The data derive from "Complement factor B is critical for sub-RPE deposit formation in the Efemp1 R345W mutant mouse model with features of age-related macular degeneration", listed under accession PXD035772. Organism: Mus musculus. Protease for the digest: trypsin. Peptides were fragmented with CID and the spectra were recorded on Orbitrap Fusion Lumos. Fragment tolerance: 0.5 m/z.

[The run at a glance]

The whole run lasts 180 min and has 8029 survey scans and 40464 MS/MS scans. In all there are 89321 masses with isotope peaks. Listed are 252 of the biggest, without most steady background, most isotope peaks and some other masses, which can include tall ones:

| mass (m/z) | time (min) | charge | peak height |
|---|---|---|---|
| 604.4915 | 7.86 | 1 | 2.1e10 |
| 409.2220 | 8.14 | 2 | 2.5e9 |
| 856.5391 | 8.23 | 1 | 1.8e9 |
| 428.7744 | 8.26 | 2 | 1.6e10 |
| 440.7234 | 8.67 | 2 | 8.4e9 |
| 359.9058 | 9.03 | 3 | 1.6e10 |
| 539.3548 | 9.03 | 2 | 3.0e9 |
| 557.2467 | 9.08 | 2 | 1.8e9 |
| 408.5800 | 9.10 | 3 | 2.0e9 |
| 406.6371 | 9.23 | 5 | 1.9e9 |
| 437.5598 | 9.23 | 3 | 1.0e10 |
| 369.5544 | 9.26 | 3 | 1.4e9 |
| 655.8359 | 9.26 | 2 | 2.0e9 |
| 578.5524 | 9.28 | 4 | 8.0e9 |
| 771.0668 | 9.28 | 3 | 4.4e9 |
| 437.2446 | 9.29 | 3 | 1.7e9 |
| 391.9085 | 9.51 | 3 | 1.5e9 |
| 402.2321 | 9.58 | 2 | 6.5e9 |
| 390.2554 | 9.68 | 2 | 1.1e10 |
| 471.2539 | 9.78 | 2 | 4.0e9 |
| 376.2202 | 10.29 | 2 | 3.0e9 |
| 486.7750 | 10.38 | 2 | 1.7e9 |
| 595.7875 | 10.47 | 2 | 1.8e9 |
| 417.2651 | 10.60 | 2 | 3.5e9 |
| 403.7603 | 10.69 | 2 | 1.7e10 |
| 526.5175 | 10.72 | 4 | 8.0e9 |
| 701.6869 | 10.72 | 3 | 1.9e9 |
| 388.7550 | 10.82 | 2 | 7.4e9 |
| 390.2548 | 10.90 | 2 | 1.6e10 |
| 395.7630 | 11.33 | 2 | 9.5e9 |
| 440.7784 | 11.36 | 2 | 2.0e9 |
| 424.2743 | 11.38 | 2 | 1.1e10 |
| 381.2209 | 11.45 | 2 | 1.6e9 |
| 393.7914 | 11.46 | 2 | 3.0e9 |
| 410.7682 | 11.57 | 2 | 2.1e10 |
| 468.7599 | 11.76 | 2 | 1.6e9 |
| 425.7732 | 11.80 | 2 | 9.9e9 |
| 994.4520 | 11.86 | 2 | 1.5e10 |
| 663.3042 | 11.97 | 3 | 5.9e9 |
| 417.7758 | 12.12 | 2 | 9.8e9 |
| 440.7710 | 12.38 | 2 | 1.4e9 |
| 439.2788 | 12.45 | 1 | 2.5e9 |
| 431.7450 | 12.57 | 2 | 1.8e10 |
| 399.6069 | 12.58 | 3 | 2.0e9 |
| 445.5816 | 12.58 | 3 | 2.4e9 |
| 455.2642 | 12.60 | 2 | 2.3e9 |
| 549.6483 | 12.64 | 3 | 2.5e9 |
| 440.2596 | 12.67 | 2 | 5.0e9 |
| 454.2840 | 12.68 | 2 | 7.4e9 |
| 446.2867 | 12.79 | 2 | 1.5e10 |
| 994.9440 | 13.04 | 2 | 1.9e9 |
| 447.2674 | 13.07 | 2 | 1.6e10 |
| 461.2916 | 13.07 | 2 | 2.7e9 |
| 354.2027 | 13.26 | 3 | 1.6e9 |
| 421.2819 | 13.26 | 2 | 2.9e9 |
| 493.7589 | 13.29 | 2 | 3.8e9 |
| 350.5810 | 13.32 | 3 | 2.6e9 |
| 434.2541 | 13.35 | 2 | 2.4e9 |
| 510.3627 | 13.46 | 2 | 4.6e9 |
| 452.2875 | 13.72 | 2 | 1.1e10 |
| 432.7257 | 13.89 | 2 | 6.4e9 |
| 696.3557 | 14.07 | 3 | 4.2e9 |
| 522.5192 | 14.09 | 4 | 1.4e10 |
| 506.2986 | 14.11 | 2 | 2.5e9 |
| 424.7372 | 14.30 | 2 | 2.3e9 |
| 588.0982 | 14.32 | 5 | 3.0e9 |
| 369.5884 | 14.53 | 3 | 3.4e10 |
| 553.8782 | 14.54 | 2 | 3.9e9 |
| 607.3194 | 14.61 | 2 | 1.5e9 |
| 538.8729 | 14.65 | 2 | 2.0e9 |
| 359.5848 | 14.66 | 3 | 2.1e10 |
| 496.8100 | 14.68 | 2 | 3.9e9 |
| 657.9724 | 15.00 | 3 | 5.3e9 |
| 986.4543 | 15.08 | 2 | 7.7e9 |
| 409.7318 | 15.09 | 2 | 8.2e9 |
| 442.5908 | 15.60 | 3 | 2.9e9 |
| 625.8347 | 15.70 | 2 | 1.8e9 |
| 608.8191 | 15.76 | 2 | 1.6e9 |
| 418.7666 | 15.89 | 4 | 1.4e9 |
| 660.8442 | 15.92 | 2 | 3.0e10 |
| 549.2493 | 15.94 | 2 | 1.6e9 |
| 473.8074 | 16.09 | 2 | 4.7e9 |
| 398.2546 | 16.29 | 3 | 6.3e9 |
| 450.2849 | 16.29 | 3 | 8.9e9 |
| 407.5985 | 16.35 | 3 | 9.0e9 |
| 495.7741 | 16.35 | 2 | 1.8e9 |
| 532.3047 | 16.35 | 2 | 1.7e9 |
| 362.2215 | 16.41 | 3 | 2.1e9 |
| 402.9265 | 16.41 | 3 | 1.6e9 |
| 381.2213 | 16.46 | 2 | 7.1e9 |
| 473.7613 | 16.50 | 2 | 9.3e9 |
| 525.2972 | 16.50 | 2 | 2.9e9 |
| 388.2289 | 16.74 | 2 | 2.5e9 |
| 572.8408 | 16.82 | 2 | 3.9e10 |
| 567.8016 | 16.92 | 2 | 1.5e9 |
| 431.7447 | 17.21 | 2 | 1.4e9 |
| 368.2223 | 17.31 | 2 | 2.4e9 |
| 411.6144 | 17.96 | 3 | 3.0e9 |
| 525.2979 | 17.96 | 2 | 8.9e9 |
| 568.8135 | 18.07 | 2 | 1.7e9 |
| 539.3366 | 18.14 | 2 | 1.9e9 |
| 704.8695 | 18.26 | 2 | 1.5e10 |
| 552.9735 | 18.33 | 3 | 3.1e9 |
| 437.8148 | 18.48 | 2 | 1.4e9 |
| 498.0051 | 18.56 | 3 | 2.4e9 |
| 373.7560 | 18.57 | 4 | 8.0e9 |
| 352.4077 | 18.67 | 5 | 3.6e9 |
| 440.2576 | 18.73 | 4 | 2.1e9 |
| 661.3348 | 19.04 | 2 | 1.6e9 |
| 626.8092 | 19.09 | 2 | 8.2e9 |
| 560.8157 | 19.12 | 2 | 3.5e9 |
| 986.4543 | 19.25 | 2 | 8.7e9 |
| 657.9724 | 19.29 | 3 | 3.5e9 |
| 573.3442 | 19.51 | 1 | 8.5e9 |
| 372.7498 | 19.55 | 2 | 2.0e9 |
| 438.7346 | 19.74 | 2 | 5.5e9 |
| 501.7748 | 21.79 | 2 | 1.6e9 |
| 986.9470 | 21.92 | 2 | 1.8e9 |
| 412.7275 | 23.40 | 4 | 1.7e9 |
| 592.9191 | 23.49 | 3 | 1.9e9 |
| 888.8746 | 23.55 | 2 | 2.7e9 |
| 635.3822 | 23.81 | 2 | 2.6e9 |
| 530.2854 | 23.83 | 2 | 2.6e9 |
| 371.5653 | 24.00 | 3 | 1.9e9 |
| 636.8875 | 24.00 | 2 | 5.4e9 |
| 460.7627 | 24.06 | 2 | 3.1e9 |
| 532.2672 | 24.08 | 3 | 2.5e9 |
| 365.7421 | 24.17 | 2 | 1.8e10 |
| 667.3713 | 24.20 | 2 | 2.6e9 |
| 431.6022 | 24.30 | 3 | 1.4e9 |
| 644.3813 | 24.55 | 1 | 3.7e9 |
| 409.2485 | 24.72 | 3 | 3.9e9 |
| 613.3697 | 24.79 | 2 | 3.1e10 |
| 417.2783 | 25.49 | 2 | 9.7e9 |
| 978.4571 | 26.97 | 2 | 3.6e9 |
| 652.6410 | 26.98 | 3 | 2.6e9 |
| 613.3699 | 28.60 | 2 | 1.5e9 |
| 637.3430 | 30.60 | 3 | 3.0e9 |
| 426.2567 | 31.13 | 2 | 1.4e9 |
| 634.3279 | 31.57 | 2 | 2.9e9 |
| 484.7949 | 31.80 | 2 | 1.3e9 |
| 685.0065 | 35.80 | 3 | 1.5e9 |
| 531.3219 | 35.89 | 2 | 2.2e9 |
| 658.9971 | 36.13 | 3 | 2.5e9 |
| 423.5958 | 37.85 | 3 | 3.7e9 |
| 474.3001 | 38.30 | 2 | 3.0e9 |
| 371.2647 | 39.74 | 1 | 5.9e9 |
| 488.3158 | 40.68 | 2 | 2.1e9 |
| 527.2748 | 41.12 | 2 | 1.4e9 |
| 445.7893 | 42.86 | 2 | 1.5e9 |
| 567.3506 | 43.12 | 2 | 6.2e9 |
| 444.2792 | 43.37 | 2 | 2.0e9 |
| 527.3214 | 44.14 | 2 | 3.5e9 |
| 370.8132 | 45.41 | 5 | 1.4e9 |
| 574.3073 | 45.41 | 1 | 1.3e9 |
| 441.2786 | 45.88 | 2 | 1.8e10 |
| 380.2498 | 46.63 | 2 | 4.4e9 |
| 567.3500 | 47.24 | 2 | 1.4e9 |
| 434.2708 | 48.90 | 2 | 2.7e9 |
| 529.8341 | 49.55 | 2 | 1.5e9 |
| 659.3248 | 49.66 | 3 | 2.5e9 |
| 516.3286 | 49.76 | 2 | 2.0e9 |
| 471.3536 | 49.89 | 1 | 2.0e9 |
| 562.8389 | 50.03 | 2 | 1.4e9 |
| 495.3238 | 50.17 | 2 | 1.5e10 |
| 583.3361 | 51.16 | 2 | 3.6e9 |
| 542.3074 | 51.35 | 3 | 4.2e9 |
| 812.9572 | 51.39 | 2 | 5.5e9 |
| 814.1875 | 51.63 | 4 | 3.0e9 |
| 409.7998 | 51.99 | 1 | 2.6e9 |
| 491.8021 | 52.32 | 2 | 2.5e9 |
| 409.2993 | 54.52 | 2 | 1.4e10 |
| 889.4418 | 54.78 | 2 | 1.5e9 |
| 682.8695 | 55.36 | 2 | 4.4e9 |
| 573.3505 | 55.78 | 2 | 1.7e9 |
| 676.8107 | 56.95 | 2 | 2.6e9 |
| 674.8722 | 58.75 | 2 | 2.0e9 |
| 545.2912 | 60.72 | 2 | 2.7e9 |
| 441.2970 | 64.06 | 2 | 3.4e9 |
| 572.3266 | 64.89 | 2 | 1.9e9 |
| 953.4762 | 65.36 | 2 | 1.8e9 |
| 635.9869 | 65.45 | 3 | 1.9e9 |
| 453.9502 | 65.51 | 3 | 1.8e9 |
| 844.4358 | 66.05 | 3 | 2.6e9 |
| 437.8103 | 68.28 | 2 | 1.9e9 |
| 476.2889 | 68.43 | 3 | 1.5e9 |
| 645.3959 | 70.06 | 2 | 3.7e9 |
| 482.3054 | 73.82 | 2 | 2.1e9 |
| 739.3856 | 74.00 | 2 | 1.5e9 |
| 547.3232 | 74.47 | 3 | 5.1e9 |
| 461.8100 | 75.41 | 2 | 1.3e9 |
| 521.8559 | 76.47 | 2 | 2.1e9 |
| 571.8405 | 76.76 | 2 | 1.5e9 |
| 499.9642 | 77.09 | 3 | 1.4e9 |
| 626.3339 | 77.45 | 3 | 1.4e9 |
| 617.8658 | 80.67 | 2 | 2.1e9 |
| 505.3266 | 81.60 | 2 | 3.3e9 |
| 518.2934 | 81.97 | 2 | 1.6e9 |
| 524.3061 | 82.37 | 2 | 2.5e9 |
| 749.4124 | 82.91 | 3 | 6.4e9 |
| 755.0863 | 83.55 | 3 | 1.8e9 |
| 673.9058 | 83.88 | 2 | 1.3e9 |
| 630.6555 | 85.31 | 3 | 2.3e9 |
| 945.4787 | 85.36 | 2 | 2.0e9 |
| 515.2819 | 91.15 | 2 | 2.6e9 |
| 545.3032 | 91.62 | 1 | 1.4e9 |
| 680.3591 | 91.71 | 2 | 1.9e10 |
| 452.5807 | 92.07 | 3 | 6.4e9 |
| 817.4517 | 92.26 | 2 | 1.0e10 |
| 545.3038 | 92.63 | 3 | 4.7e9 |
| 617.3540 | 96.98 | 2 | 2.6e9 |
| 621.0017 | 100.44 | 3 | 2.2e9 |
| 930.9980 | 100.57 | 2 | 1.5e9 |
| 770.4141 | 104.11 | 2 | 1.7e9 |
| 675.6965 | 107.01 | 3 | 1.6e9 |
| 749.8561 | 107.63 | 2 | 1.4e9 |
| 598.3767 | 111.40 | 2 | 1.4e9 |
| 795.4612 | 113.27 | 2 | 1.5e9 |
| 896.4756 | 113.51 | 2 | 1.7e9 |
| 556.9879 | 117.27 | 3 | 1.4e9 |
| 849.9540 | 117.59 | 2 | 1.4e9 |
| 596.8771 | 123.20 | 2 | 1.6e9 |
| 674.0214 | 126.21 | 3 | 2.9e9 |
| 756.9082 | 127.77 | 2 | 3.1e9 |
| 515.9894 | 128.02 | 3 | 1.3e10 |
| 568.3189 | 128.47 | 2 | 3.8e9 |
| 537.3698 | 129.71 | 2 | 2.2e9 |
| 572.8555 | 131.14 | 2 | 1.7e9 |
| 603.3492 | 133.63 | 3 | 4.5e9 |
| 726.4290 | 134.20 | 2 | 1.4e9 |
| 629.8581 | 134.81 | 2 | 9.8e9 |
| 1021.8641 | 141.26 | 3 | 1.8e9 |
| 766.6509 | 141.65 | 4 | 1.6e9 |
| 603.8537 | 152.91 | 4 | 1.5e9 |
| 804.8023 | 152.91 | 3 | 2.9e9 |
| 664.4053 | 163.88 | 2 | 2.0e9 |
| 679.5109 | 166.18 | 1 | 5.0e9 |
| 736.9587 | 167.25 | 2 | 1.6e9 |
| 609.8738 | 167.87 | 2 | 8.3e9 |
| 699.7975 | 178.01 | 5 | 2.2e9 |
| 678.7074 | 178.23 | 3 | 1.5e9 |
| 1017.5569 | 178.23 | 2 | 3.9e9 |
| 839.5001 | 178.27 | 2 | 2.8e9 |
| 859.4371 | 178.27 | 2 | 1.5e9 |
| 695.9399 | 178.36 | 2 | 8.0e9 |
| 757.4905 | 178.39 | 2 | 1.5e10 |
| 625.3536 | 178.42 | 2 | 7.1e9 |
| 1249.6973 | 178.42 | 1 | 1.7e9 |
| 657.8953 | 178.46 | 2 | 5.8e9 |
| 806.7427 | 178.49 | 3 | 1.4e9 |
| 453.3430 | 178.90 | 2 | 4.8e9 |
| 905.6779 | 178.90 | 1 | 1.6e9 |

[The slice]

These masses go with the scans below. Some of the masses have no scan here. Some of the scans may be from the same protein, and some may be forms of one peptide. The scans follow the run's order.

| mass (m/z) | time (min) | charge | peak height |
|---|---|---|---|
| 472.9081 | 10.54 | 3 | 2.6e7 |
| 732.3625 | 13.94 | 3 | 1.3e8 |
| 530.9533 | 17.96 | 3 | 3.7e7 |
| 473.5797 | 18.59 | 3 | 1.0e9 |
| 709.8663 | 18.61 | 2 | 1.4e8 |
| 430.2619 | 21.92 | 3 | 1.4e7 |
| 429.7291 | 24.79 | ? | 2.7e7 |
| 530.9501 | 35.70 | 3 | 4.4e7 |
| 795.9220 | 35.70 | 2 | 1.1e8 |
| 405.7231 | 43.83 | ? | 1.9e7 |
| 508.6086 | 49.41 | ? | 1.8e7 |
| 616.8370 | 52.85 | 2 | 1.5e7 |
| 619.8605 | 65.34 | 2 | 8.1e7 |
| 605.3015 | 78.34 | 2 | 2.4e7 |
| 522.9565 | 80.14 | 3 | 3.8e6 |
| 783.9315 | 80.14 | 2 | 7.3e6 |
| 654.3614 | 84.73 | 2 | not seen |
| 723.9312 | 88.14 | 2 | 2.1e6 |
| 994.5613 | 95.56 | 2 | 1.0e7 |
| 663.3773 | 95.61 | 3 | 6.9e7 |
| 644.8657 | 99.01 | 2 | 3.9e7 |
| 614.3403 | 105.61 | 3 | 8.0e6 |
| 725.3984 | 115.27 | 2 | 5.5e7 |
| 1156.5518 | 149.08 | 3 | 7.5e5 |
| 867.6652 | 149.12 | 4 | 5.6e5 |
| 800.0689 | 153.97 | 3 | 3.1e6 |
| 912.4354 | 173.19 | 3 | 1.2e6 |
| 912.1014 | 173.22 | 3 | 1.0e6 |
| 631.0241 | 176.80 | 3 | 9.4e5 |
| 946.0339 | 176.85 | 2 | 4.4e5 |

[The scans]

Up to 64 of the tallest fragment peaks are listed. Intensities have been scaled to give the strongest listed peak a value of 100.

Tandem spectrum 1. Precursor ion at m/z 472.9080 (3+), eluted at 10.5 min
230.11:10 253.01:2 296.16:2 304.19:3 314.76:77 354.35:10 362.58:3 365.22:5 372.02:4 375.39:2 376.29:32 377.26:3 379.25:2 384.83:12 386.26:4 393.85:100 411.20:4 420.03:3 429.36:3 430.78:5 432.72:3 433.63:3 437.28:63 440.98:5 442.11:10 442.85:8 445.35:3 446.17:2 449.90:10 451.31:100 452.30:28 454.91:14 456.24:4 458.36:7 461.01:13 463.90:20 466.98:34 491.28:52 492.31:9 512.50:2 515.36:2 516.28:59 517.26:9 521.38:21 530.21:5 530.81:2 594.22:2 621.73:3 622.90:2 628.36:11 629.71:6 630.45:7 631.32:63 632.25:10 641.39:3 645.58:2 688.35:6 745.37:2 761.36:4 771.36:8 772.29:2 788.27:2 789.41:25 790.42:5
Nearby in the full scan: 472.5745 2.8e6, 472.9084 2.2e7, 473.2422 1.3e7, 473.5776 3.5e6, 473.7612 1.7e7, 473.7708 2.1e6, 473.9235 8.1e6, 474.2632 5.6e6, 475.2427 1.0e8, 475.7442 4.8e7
Suggested sequence: (tmt)-NGDDGTHDK(tmt) (prob. 0.99)
Interpreted peaks: 314.76 [y3++] | 365.22 [y4++] | 376.29 [y1] | 377.26 [y1 iso1] | 384.83 [y5-H2O++] | 393.85 [y5++] | 451.31 [y6++] | 454.91 [b7-H2O++] | 463.90 [b7++] | 466.98 [parent-H2O+++] | 491.28 [y2] | 492.31 [y2 iso1] | 516.28 [b3] | 517.26 [b3 iso1] | 521.38 [b8++] | 628.36 [y3] | 631.32 [b4] | 632.25 [b4 iso1] | 688.35 [b5] | 771.36 [b6-H2O] | 772.29 [b6-H2O iso1] | 789.41 [b6] | 790.42 [b6 iso1]

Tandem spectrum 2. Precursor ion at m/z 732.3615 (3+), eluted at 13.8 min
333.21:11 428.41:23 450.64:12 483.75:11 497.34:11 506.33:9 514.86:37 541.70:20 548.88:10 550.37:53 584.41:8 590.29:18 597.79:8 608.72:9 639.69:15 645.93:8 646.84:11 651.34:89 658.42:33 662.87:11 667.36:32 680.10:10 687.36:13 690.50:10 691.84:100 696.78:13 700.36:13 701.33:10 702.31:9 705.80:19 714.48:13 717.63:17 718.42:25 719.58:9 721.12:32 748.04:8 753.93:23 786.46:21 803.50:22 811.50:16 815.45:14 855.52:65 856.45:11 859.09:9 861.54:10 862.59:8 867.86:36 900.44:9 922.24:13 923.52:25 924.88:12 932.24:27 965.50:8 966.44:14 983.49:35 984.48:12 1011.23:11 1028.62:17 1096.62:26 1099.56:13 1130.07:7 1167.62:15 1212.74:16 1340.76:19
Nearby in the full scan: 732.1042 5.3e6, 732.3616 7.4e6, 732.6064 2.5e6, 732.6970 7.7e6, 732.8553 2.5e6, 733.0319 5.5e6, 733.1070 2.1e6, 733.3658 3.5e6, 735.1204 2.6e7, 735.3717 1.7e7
Suggested sequence: (tmt)-QNGEQNQALQHQQETGR (prob. 0.99)
Interpreted peaks: 333.21 [y3] | 428.41 [y7++] | 514.86 [b7++] | 548.88 [y9++] | 550.37 [b8++] | 584.41 [y10++] | 590.29 [y5] | 658.42 [b4] | 700.36 [y6-H2O] | 718.42 [y6] | 719.58 [y6 iso1] | 786.46 [b5] | 803.50 [b12++] | 855.52 [y7] | 856.45 [y7 iso1] | 867.86 [b13++] | 900.44 [b6] | 932.24 [b14++] | 965.50 [y8-H2O] | 983.49 [y8] | 984.48 [y8 iso1] | 1011.23 [b16++] | 1028.62 [b7] | 1096.62 [y9] | 1099.56 [b8] | 1167.62 [y10] | 1212.74 [b9] | 1340.76 [b10]

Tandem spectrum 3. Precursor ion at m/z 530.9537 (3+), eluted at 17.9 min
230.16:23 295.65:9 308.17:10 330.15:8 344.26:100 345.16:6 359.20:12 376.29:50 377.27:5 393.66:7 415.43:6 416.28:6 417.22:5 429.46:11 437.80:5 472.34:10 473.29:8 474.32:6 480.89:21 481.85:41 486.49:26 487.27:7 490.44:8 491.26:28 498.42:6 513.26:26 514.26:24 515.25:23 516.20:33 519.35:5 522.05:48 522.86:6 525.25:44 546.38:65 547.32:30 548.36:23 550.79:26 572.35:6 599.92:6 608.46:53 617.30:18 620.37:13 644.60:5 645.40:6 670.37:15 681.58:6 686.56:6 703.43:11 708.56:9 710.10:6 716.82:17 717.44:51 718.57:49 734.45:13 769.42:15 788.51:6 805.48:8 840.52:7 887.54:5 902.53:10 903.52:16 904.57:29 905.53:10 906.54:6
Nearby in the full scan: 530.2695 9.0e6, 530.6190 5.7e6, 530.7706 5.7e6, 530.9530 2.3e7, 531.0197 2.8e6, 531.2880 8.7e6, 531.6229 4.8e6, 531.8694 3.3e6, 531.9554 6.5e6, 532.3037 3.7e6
Suggested sequence: (tmt)-ERGDVANEDK(tmt) (prob. 0.99)
Interpreted peaks: 344.26 [b4++] | 359.20 [b1] | 376.29 [y1] | 377.27 [y1 iso1] | 393.66 [b5++] | 429.46 [b6++] | 486.49 [b7++] | 491.26 [y2] | 525.25 [parent-H2O+++] | 550.79 [b8++] | 572.35 [b3] | 608.46 [b9++] | 617.30 [y9++] | 620.37 [y3] | 670.37 [b4-NH3] | 734.45 [y4] | 805.48 [y5] | 904.57 [y6] | 905.53 [y6 iso1]

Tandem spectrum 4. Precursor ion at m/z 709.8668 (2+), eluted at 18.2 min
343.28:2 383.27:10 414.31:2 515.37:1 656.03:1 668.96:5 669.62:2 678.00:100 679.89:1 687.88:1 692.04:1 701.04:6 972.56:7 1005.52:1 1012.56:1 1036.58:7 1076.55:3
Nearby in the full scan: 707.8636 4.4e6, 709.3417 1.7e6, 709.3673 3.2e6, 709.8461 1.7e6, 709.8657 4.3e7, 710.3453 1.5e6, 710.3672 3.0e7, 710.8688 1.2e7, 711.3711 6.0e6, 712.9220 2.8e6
Suggested sequence: (tmt)-LATASTM(ox)DHAR (prob. 0.85)
Interpreted peaks: 343.28 [b1] | 383.27 [y3] | 414.31 [b2] | 515.37 [b3] | 701.04 [parent-H2O++] | 1036.58 [b8] | 1076.55 [y10]

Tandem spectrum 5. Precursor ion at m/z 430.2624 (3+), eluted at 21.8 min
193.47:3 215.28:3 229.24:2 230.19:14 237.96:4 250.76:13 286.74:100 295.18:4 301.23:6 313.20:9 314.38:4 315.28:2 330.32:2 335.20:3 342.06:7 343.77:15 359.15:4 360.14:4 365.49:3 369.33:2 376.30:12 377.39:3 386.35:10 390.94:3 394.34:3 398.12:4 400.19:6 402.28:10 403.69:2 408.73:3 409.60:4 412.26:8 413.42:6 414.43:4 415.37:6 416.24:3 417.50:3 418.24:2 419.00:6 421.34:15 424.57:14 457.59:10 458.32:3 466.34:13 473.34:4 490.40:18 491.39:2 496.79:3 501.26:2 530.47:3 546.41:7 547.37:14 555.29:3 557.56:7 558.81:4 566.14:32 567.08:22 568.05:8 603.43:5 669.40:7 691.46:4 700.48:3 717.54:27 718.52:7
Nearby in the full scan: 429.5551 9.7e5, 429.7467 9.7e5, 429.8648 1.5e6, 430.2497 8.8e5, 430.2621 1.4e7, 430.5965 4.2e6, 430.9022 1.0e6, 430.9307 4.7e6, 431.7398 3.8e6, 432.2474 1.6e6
Suggested sequence: (tmt)-RADNLNK(tmt) (prob. 0.99)
Interpreted peaks: 286.74 [b3++] | 343.77 [b4++] | 376.30 [y1] | 377.39 [y1 iso1] | 386.35 [b1] | 424.57 [parent-H2O+++] | 457.59 [b6++] | 490.40 [y2] | 491.39 [y2 iso1] | 603.43 [y3] | 717.54 [y4] | 718.52 [y4 iso1]

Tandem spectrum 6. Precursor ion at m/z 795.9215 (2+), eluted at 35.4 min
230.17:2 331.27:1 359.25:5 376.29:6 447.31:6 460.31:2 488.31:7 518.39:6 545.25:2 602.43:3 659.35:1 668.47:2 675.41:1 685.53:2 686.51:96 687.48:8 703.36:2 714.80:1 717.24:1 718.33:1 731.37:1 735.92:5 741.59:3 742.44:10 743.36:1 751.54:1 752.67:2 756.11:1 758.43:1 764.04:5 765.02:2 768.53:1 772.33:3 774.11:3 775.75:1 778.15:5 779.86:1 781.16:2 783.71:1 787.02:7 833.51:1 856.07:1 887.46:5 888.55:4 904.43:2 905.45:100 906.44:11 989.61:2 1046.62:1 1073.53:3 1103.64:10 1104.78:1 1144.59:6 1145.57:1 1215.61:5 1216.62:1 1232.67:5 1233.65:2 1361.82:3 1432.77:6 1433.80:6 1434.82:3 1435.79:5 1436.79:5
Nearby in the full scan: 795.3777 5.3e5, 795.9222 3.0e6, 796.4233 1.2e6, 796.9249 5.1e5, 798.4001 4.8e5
Suggested sequence: (tmt)-EEGGTSDPAAAK(tmt) (prob. 0.99)
Interpreted peaks: 376.29 [y1] | 447.31 [y2] | 460.31 [a2] | 488.31 [b2] | 518.39 [y3] | 545.25 [b3] | 602.43 [b4] | 686.51 [y5] | 687.48 [y5 iso1] | 703.36 [b5] | 772.33 [b6-H2O] | 787.02 [parent-H2O++] | 887.46 [b7-H2O] | 905.45 [b7] | 906.44 [b7 iso1] | 1073.53 [b9] | 1103.64 [y10] | 1104.78 [y10 iso1] | 1144.59 [b10] | 1145.57 [b10 iso1] | 1232.67 [y11] | 1233.65 [y11 iso1]

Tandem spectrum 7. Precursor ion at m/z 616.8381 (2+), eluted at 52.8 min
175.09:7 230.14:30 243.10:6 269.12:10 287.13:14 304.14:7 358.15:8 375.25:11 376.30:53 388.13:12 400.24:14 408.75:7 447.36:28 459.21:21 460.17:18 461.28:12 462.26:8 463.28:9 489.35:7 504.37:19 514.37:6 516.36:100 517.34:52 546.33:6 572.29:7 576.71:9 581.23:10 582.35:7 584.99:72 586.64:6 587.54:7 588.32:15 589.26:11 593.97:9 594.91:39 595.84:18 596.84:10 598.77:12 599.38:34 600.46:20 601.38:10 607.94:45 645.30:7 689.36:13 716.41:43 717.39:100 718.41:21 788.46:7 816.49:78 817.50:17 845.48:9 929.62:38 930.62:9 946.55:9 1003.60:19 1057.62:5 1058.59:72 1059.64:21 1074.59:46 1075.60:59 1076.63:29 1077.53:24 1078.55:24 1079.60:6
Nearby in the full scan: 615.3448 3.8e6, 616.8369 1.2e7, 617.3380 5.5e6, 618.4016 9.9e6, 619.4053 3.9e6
Suggested sequence: (tmt)-GTEAEVLER (prob. 0.99)
Interpreted peaks: 175.09 [y1] | 287.13 [b1 or y2-NH3] | 304.14 [y2] | 388.13 [b2] | 400.24 [y3-NH3] | 489.35 [a3] | 516.36 [y4] | 588.32 [b4] | 607.94 [parent-H2O++] | 645.30 [y5] | 689.36 [a5] | 716.41 [y6] | 717.39 [b5] | 718.41 [b5 iso1] | 788.46 [a6] | 816.49 [b6] | 817.50 [b6 iso1] | 845.48 [y7] | 929.62 [b7] | 930.62 [b7 iso1] | 946.55 [y8] | 1058.59 [b8] | 1059.64 [b8 iso1]

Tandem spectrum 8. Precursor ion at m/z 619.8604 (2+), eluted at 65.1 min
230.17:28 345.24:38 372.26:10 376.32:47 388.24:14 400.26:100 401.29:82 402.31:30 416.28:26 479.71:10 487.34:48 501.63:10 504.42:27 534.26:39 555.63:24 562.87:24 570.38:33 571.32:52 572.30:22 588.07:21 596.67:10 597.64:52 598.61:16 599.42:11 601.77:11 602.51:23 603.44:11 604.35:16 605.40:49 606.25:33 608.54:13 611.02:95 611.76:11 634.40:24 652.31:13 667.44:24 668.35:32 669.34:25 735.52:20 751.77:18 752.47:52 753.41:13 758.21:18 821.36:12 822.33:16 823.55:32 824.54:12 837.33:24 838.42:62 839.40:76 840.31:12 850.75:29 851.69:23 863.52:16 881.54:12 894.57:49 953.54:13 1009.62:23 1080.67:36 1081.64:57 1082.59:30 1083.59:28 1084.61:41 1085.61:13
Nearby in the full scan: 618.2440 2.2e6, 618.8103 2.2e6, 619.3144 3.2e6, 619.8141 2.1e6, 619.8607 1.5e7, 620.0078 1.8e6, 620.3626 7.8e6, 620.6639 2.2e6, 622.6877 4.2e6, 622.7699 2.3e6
Suggested sequence: (tmt)-DAAFTQK(tmt) (prob. 0.99)
Interpreted peaks: 345.24 [b1] | 376.32 [y1] | 388.24 [a2] | 416.28 [b2] | 487.34 [b3] | 504.42 [y2] | 605.40 [y3] | 611.02 [parent-H2O++] | 634.40 [b4] | 735.52 [b5] | 752.47 [y4] | 753.41 [y4 iso1] | 823.55 [y5] | 824.54 [y5 iso1] | 863.52 [b6] | 894.57 [y6]

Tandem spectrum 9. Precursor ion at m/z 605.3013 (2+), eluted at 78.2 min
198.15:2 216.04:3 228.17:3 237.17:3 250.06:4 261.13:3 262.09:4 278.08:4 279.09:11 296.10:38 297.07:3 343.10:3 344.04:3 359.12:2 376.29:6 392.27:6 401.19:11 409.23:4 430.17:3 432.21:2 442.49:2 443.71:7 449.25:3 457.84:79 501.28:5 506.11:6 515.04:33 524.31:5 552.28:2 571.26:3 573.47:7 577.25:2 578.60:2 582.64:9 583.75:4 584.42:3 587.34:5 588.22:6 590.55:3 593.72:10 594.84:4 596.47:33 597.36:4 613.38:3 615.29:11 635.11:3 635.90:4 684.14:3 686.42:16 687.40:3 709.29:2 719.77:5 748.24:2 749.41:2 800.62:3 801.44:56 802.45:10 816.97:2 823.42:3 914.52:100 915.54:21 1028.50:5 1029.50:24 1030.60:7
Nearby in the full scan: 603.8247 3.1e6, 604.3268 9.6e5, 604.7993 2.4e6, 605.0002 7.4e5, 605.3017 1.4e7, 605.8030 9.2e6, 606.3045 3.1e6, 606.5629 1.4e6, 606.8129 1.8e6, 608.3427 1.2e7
Suggested sequence: (tmt)-EAANADINY (prob. 0.99)
Interpreted peaks: 278.08 [y2-H2O] | 279.09 [y2-NH3] | 296.10 [y2] | 359.12 [b1] | 392.27 [y3-NH3] | 409.23 [y3] | 430.17 [b2] | 501.28 [b3] | 524.31 [y4] | 577.25 [y5-H2O] | 587.34 [a4] | 596.47 [parent-H2O++] | 615.29 [b4] | 686.42 [b5] | 687.40 [b5 iso1] | 709.29 [y6] | 801.44 [b6] | 802.45 [b6 iso1] | 914.52 [b7] | 915.54 [b7 iso1] | 1028.50 [b8]

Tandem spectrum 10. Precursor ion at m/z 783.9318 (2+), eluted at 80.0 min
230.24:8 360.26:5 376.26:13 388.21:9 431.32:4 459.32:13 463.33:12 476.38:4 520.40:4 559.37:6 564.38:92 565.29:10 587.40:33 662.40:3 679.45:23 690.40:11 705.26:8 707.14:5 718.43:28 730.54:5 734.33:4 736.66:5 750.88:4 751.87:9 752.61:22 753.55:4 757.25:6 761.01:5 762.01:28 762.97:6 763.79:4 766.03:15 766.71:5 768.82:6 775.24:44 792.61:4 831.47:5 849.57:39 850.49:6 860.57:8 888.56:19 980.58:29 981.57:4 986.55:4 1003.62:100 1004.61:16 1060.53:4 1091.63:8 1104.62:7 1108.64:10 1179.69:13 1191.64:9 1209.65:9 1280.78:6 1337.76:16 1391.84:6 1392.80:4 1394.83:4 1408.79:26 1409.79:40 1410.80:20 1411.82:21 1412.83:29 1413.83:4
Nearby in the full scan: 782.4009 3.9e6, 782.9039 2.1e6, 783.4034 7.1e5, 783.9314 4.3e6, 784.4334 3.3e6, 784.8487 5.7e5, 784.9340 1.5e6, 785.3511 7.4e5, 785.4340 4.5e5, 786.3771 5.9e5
Suggested sequence: (tmt)-GTAQMGIDTSK(tmt) (prob. 0.99)
Interpreted peaks: 360.26 [a2] | 376.26 [y1] | 388.21 [b2] | 431.32 [a3] | 459.32 [b3] | 463.33 [y2] | 559.37 [a4] | 564.38 [y3] | 565.29 [y3 iso1] | 587.40 [b4] | 662.40 [y4-NH3] | 679.45 [y4] | 690.40 [a5] | 718.43 [b5] | 775.24 [parent-H2O++] | 792.61 [y5] | 831.47 [y6-H2O] | 849.57 [y6] | 850.49 [y6 iso1] | 860.57 [a7] | 888.56 [b7] | 980.58 [y7] | 981.57 [y7 iso1] | 986.55 [b8-NH3] | 1003.62 [b8] | 1004.61 [b8 iso1] | 1091.63 [y8-NH3] | 1104.62 [b9] | 1108.64 [y8] | 1179.69 [y9] | 1191.64 [b10] | 1280.78 [y10]

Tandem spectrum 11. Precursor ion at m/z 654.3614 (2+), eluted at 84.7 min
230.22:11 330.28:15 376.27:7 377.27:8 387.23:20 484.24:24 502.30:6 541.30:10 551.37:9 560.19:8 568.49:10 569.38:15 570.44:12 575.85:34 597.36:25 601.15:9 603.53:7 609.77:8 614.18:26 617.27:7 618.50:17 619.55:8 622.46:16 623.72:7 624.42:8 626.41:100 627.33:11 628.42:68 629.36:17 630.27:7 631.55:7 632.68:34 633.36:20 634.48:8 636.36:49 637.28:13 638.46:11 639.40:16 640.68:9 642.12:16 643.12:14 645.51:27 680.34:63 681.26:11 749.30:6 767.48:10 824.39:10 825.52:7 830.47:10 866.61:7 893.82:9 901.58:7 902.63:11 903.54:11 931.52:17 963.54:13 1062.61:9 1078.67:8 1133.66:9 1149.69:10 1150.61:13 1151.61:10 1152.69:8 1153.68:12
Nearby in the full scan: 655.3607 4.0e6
Suggested sequence: (tmt)-FTSDSPVVAR (prob. 0.99)
Interpreted peaks: 377.27 [b1] | 541.30 [y5] | 628.42 [y6] | 629.36 [y6 iso1] | 645.51 [parent-H2O++] | 680.34 [b4] | 681.26 [b4 iso1] | 749.30 [b5-H2O] | 767.48 [b5] | 830.47 [y8] | 931.52 [y9] | 963.54 [b7] | 1062.61 [b8] | 1133.66 [b9]

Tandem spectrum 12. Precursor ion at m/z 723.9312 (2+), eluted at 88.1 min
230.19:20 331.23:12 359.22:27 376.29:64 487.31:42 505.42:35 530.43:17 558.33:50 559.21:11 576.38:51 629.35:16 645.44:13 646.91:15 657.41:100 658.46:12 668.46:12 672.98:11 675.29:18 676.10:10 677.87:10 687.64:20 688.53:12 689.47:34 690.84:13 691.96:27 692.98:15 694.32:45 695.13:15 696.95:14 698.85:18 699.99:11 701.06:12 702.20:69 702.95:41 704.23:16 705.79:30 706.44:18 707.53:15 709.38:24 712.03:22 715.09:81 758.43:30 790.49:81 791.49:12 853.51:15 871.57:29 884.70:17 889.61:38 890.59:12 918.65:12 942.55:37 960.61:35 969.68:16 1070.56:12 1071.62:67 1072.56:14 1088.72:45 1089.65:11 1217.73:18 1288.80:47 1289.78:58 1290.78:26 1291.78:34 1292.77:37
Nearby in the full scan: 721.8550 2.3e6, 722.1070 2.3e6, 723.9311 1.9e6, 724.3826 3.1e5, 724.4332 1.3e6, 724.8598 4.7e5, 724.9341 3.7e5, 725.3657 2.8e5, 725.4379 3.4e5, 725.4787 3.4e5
Suggested sequence: (tmt)-EQAVTLAQ(deam)K(tmt) (prob. 0.99)
Interpreted peaks: 331.23 [a1] | 359.22 [b1] | 376.29 [y1] | 487.31 [b2] | 505.42 [y2] | 530.43 [a3] | 558.33 [b3] | 559.21 [b3 iso1] | 576.38 [y3] | 657.41 [b4] | 658.46 [b4 iso1] | 689.47 [y4] | 715.09 [parent-H2O++] | 758.43 [b5] | 790.49 [y5] | 791.49 [y5 iso1] | 853.51 [b6-H2O] | 871.57 [b6] | 889.61 [y6] | 890.59 [y6 iso1] | 942.55 [b7] | 960.61 [y7] | 1071.62 [b8] | 1072.56 [b8 iso1] | 1088.72 [y8] | 1089.65 [y8 iso1]

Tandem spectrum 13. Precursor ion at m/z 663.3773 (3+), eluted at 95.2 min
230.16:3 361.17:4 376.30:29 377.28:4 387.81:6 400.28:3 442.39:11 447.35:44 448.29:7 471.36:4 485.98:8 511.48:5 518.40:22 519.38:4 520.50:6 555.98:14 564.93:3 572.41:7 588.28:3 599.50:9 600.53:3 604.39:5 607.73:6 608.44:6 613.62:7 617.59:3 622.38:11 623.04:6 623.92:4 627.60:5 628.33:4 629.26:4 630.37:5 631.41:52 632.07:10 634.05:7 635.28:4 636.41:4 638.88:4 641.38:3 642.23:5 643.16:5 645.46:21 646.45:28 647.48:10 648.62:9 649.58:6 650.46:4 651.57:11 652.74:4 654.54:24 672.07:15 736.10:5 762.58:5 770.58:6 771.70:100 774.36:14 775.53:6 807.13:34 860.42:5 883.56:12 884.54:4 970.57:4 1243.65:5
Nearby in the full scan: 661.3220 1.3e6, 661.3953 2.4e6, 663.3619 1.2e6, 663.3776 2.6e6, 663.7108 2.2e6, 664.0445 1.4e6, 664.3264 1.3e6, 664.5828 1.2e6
Suggested sequence: (tmt)-AVAQGNLSSADVQAAK(tmt) (prob. 0.99)
Interpreted peaks: 376.30 [y1] | 377.28 [y1 iso1] | 400.28 [b2] | 442.39 [b7++] | 447.35 [y2] | 448.29 [y2 iso1] | 471.36 [b3] | 485.98 [b8++] | 518.40 [y3] | 519.38 [y3 iso1] | 555.98 [b10-H2O++] | 564.93 [b10++] | 599.50 [b4] | 600.53 [b4 iso1] | 622.38 [b11++] | 646.45 [y4] | 647.48 [y4 iso1] | 672.07 [b12++] | 736.10 [b13++] | 770.58 [b6] | 771.70 [b14++] | 807.13 [b15++] | 883.56 [b7] | 884.54 [b7 iso1] | 970.57 [b8] | 1243.65 [b11]

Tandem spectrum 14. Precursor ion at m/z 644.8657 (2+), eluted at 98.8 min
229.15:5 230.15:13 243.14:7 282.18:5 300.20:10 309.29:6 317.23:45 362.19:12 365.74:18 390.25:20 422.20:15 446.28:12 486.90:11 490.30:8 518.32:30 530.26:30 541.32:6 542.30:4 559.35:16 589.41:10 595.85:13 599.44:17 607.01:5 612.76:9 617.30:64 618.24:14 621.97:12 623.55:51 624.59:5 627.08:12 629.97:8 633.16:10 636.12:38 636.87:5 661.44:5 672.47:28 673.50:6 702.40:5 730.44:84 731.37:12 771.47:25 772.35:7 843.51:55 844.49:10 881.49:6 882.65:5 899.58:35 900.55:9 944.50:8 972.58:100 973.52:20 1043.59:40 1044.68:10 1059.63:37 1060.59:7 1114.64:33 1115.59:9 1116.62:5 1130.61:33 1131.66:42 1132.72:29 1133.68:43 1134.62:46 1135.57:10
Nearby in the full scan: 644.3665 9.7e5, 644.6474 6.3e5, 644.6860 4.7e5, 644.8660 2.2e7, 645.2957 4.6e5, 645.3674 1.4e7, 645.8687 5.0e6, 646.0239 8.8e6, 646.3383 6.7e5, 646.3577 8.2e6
Suggested sequence: (tmt)-C(cam)QVLLEAAR (prob. 0.99)
Interpreted peaks: 229.15 [y2-NH3] | 300.20 [y3-NH3] | 317.23 [y3] | 362.19 [a1] | 390.25 [b1] | 446.28 [y4] | 490.30 [a2] | 518.32 [b2] | 541.32 [y5-H2O] | 559.35 [y5] | 589.41 [a3] | 599.44 [b3-H2O] | 617.30 [b3] | 618.24 [b3 iso1] | 636.12 [parent-H2O++] | 672.47 [y6] | 673.50 [y6 iso1] | 702.40 [a4] | 730.44 [b4] | 731.37 [b4 iso1] | 771.47 [y7] | 772.35 [y7 iso1] | 843.51 [b5] | 844.49 [b5 iso1] | 881.49 [y8-H2O] | 899.58 [y8] | 900.55 [y8 iso1] | 944.50 [a6] | 972.58 [b6] | 973.52 [b6 iso1] | 1043.59 [b7] | 1044.68 [b7 iso1] | 1114.64 [b8] | 1115.59 [b8 iso1]

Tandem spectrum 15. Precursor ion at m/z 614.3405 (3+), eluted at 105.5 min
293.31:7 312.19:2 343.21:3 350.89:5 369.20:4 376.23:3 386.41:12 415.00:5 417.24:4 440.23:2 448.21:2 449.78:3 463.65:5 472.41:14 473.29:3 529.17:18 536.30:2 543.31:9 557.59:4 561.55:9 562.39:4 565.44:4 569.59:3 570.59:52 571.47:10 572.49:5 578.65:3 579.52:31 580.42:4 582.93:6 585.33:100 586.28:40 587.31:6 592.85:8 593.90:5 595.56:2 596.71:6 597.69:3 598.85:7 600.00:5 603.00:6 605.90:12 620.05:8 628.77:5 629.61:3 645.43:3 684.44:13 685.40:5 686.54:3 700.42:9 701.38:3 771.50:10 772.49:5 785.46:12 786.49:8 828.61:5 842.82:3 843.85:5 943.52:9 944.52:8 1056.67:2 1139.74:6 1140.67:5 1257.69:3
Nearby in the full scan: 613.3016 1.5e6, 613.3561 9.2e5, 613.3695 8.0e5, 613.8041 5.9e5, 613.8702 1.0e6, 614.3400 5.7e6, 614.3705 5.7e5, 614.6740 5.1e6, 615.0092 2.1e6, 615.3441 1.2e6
Suggested sequence: (tmt)-LTQQAGDLTVPAGGQR (prob. 0.99)
Interpreted peaks: 386.41 [b5++] | 417.24 [y4] | 449.78 [y9++] | 472.41 [b7++] | 529.17 [b8++] | 579.52 [b9++] | 585.33 [y6] | 586.28 [y6 iso1] | 684.44 [y7] | 685.40 [y7 iso1] | 700.42 [b4] | 701.38 [b4 iso1] | 771.50 [b5] | 772.49 [b5 iso1] | 785.46 [y8] | 828.61 [b6] | 943.52 [b7] | 1056.67 [b8]

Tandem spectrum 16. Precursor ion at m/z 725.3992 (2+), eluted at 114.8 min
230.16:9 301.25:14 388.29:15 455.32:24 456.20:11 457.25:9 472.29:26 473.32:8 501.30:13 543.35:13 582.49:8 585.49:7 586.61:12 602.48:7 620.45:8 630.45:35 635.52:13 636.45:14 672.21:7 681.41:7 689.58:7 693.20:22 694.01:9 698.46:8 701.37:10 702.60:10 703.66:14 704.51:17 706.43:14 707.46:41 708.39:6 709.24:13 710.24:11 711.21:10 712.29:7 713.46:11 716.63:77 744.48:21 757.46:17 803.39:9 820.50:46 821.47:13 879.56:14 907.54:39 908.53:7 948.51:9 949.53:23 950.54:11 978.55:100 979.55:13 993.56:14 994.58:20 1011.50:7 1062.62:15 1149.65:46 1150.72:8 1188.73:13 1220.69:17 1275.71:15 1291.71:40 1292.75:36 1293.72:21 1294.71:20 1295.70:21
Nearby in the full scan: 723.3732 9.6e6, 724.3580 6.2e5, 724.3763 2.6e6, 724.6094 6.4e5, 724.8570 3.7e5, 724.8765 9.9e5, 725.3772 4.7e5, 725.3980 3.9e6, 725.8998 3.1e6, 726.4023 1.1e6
Suggested sequence: (tmt)-ASLENYAPLSR (prob. 0.99)
Interpreted peaks: 301.25 [b1] | 388.29 [b2] | 455.32 [y4-NH3] | 472.29 [y4] | 501.30 [b3] | 543.35 [y5] | 602.48 [a4] | 630.45 [b4] | 706.43 [y6] | 716.63 [parent-H2O++] | 744.48 [b5] | 820.50 [y7] | 821.47 [y7 iso1] | 879.56 [a6] | 907.54 [b6] | 908.53 [b6 iso1] | 949.53 [y8] | 950.54 [y8 iso1] | 978.55 [b7] | 979.55 [b7 iso1] | 1062.62 [y9] | 1149.65 [y10] | 1150.72 [y10 iso1] | 1188.73 [b9] | 1275.71 [b10]

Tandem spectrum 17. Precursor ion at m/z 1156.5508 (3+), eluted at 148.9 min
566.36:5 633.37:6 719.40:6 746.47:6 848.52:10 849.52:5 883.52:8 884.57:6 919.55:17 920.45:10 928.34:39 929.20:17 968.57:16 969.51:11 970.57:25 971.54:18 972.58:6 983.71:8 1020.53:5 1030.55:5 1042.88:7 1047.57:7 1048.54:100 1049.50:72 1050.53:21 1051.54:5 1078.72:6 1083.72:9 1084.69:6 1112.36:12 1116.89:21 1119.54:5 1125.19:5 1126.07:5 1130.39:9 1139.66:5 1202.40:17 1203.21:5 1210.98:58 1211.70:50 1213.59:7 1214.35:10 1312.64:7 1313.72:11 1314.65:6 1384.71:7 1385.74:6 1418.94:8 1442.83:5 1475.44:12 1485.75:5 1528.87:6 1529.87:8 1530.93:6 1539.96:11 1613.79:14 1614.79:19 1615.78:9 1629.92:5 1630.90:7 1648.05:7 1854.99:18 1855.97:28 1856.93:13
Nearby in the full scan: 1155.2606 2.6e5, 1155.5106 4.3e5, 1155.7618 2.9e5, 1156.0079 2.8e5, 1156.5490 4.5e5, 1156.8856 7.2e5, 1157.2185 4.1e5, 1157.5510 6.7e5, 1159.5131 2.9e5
Suggested sequence: (tmt)-C(cam)EAEEAEPPAATQPQTSETQISHLLESER (prob. 0.99)
Interpreted peaks: 633.37 [y5] | 719.40 [b4] | 746.47 [y6] | 848.52 [b5] | 849.52 [b5 iso1] | 883.52 [y7] | 928.34 [y16++] | 970.57 [y8] | 971.54 [y8 iso1] | 1020.53 [a7] | 1030.55 [b7-H2O] | 1042.88 [y18++] | 1048.54 [b7] | 1049.50 [b7 iso1] | 1083.72 [y9] | 1084.69 [y9 iso1] | 1210.98 [y22++] | 1211.70 [y10] | 1312.64 [y11] | 1313.72 [b10] | 1314.65 [b10 iso1] | 1384.71 [b11] | 1385.74 [b11 iso1] | 1475.44 [y27++] | 1485.75 [b12] | 1528.87 [y13] | 1539.96 [y28++] | 1613.79 [b13] | 1629.92 [y14] | 1854.99 [y16]

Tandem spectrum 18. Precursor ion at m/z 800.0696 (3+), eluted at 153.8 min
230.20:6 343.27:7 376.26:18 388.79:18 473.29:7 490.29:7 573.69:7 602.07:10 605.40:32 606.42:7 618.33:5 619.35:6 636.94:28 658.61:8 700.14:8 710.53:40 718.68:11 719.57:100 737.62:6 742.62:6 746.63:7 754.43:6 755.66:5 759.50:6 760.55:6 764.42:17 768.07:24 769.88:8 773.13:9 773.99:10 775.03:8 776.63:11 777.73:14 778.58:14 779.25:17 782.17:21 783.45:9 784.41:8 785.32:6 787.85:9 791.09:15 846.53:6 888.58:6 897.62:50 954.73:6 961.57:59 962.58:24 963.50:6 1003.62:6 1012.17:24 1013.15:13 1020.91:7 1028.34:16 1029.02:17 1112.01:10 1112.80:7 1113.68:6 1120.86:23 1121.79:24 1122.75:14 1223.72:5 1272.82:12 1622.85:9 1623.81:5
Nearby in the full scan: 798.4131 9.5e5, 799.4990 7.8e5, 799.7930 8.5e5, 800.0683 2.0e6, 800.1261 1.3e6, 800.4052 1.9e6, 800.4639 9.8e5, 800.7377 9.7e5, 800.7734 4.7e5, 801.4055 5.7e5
Suggested sequence: (tmt)-IFDLQDW(ox)SQEDERDK(tmt) (prob. 0.90)
Interpreted peaks: 343.27 [b1] | 376.26 [y1] | 388.79 [y4++] | 490.29 [b2] | 605.40 [b3] | 606.42 [b3 iso1] | 618.33 [y8++] | 710.53 [y9-H2O++] | 719.57 [y9++] | 754.43 [b10++] | 759.50 [y4-NH3] | 768.07 [y10-H2O++] | 776.63 [y4] | 846.53 [b5] | 888.58 [y12-H2O++] | 897.62 [y12++] | 961.57 [b6] | 962.58 [b6 iso1] | 1012.17 [b14++] | 1028.34 [y14++] | 1622.85 [b11] | 1623.81 [b11 iso1]

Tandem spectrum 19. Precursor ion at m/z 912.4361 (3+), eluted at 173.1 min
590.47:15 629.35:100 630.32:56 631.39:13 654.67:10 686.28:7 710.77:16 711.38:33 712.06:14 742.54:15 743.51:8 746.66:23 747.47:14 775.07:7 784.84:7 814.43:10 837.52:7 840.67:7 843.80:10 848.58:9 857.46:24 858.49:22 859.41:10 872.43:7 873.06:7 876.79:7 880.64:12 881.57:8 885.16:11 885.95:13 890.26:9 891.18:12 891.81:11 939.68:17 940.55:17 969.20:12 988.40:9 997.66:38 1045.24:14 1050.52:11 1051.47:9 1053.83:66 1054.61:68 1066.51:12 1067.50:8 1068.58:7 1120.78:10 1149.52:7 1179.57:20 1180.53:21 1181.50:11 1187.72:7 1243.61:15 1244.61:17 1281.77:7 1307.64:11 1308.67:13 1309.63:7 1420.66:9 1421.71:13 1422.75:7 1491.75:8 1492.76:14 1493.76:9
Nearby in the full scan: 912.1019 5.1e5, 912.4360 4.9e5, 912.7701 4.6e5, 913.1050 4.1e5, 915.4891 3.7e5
Suggested sequence: (tmt)-SEM(ox)DETQIQLAGDDVDLPEDLR at M+1 (prob. 0.80)
Interpreted peaks: 629.35 [y5] | 742.54 [y6] | 743.51 [y6 iso1] | 746.66 [b11++] | 775.07 [b12++] | 837.52 [b5] | 857.46 [y7] | 890.26 [b14++ or y16-H2O++] | 939.68 [b15++] | 1053.83 [b17++] | 1054.61 [y9-NH3] | 1066.51 [b7] | 1067.50 [b7 iso1] | 1179.57 [b8] | 1243.61 [y11] | 1307.64 [b9] | 1420.66 [b10] | 1491.75 [b11]

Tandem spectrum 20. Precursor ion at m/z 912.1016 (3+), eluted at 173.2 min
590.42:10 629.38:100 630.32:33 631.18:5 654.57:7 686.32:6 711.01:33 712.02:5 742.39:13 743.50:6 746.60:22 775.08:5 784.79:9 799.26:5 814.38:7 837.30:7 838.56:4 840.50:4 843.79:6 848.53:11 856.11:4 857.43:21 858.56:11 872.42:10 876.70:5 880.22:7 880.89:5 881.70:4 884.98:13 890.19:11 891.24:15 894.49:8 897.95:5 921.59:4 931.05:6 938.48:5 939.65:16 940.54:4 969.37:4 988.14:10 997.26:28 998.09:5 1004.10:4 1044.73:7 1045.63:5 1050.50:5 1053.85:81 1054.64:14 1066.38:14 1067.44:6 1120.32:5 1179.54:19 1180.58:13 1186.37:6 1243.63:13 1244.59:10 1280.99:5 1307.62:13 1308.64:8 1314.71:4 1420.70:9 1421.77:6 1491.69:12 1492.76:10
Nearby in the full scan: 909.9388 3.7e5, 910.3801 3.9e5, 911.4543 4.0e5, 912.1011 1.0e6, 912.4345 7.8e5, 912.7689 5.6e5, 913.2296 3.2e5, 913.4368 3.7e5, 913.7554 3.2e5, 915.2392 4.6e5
Suggested sequence: (tmt)-SEM(ox)DETQIQLAGDDVDLPEDLR (prob. 0.99)
Interpreted peaks: 590.42 [b8++] | 629.38 [y5] | 630.32 [y5 iso1] | 711.01 [b10++] | 742.39 [y6] | 743.50 [y6 iso1] | 746.60 [b11++] | 775.08 [b12++] | 837.30 [b5] | 840.50 [y7-NH3] | 857.43 [y7] | 858.56 [y7 iso1] | 880.89 [b14-H2O++] | 890.19 [b14++ or y16-H2O++] | 939.65 [b15++] | 988.14 [b16-H2O++] | 997.26 [b16++] | 1053.85 [b17++] | 1066.38 [b7] | 1067.44 [b7 iso1] | 1179.54 [b8] | 1180.58 [b8 iso1] | 1243.63 [y11] | 1244.59 [y11 iso1] | 1307.62 [b9] | 1308.64 [b9 iso1] | 1314.71 [y12] | 1420.70 [b10] | 1421.77 [b10 iso1] | 1491.69 [b11] | 1492.76 [b11 iso1]

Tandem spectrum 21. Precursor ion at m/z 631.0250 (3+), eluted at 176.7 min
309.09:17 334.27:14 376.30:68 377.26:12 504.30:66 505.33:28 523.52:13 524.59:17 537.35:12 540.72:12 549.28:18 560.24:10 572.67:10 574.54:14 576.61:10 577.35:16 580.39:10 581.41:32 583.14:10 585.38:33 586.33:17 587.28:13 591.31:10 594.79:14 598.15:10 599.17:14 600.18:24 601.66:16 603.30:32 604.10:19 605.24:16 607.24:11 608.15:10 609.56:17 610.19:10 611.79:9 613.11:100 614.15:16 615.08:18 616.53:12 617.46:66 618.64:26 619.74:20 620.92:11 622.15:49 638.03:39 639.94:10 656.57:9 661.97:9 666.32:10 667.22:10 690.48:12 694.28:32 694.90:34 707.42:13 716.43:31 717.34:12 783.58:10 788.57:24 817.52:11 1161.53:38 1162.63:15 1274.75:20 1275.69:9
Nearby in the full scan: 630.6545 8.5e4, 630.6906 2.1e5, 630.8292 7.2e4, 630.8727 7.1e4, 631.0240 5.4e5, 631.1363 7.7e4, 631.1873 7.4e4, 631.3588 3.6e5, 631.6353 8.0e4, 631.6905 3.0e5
Suggested sequence: (tmt)-ELIMTNDDILQK(tmt) (prob. 0.99)
Interpreted peaks: 376.30 [y1] | 377.26 [y1 iso1] | 504.30 [y2] | 505.33 [y2 iso1] | 581.41 [b8++] | 585.38 [b3] | 586.33 [b3 iso1] | 617.46 [y3] | 618.64 [y3 iso1] | 638.03 [b9++] | 694.28 [b10++] | 716.43 [b4] | 717.34 [b4 iso1] | 817.52 [b5] | 1161.53 [b8] | 1162.63 [b8 iso1] | 1274.75 [b9] | 1275.69 [b9 iso1]

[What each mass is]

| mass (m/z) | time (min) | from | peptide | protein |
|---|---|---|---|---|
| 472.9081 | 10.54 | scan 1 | (tmt)-NGDDGTHDK(tmt) | Acin1 |
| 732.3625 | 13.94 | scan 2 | (tmt)-QNGEQNQALQHQQETGR | Evpl |
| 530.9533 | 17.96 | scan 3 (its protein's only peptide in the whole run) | (tmt)-ERGDVANEDK(tmt) | Mpdz (rests on one peptide) |
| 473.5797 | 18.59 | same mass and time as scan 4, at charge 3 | (tmt)-LATASTM(ox)DHAR | Mbp |
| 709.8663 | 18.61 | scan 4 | (tmt)-LATASTM(ox)DHAR | Mbp |
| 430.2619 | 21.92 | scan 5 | (tmt)-RADNLNK(tmt) | Sars1 |
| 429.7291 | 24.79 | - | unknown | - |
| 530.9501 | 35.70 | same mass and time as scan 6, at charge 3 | (tmt)-EEGGTSDPAAAK(tmt) | Cplx4 |
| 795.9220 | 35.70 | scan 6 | (tmt)-EEGGTSDPAAAK(tmt) | Cplx4 |
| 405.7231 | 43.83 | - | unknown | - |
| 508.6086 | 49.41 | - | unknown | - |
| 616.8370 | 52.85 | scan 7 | (tmt)-GTEAEVLER | Aldh9a1 |
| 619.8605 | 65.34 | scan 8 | (tmt)-DAAFTQK(tmt) | Cplx4 |
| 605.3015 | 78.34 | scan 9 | (tmt)-EAANADINY | Sucla2 |
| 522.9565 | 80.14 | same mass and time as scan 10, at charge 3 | (tmt)-GTAQMGIDTSK(tmt) | Plin4 |
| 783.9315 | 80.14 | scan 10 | (tmt)-GTAQMGIDTSK(tmt) | Plin4 |
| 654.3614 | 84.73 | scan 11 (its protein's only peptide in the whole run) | (tmt)-FTSDSPVVAR | Smtn (rests on one peptide) |
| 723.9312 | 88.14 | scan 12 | (tmt)-EQAVTLAQ(deam)K(tmt) | Sucla2 |
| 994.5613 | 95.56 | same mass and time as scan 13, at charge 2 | (tmt)-AVAQGNLSSADVQAAK(tmt) | Uqcrc2 |
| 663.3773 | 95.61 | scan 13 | (tmt)-AVAQGNLSSADVQAAK(tmt) | Uqcrc2 |
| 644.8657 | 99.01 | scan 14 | (tmt)-C(cam)QVLLEAAR | Aldh9a1 |
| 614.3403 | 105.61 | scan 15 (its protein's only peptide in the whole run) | (tmt)-LTQQAGDLTVPAGGQR | Arfip1 (rests on one peptide) |
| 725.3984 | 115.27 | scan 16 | (tmt)-ASLENYAPLSR | Uqcrc2 |
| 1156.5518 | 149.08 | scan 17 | (tmt)-C(cam)EAEEAEPPAATQPQTSETQISHLLESER | Acin1 |
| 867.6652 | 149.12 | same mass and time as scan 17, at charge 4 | (tmt)-C(cam)EAEEAEPPAATQPQTSETQISHLLESER | Acin1 |
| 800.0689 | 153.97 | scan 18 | (tmt)-IFDLQDW(ox)SQEDERDK(tmt) | Sucla2 |
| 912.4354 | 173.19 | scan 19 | (tmt)-SEM(ox)DETQIQLAGDDVDLPEDLR at M+1 (uncertain) | Cplx4, if the peptide is right |
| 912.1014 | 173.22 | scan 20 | (tmt)-SEM(ox)DETQIQLAGDDVDLPEDLR | Cplx4 |
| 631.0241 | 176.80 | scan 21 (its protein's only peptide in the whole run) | (tmt)-ELIMTNDDILQK(tmt) | Armc8 (rests on one peptide) |
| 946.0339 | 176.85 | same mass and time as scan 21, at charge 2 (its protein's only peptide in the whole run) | (tmt)-ELIMTNDDILQK(tmt) | Armc8 (rests on one peptide) |

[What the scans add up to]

- Scans 1 and 17: 2 peptides of Apoptotic chromatin condensation inducer in the nucleus (Acin1, Q9JIX8). These scans cover residues 733-761 and 905-913 of its 1338 residues.
- Scans 6, 8 and 20: 3 peptides of Complexin-4 (Cplx4, Q80WM3). These scans cover residues 27-38, 60-66 and 86-107 of its 160 residues. Scan 19 may belong here too.
- Scans 7 and 14: 2 peptides of 4-trimethylaminobutyraldehyde dehydrogenase (Aldh9a1, Q9JLJ2). These scans cover residues 74-82 and 403-411 of its 494 residues.
- Scans 9, 12 and 18: 3 peptides of Succinate--CoA ligase [ADP-forming] subunit beta, mitochondrial (Sucla2, Q9Z2I9). These scans cover residues 217-225 and 288-311 of its 463 residues.
- Scans 13 and 16: 2 peptides of Cytochrome b-c1 complex subunit 2, mitochondrial (Uqcrc2, Q9DB77). These scans cover residues 50-60 and 360-375 of its 453 residues.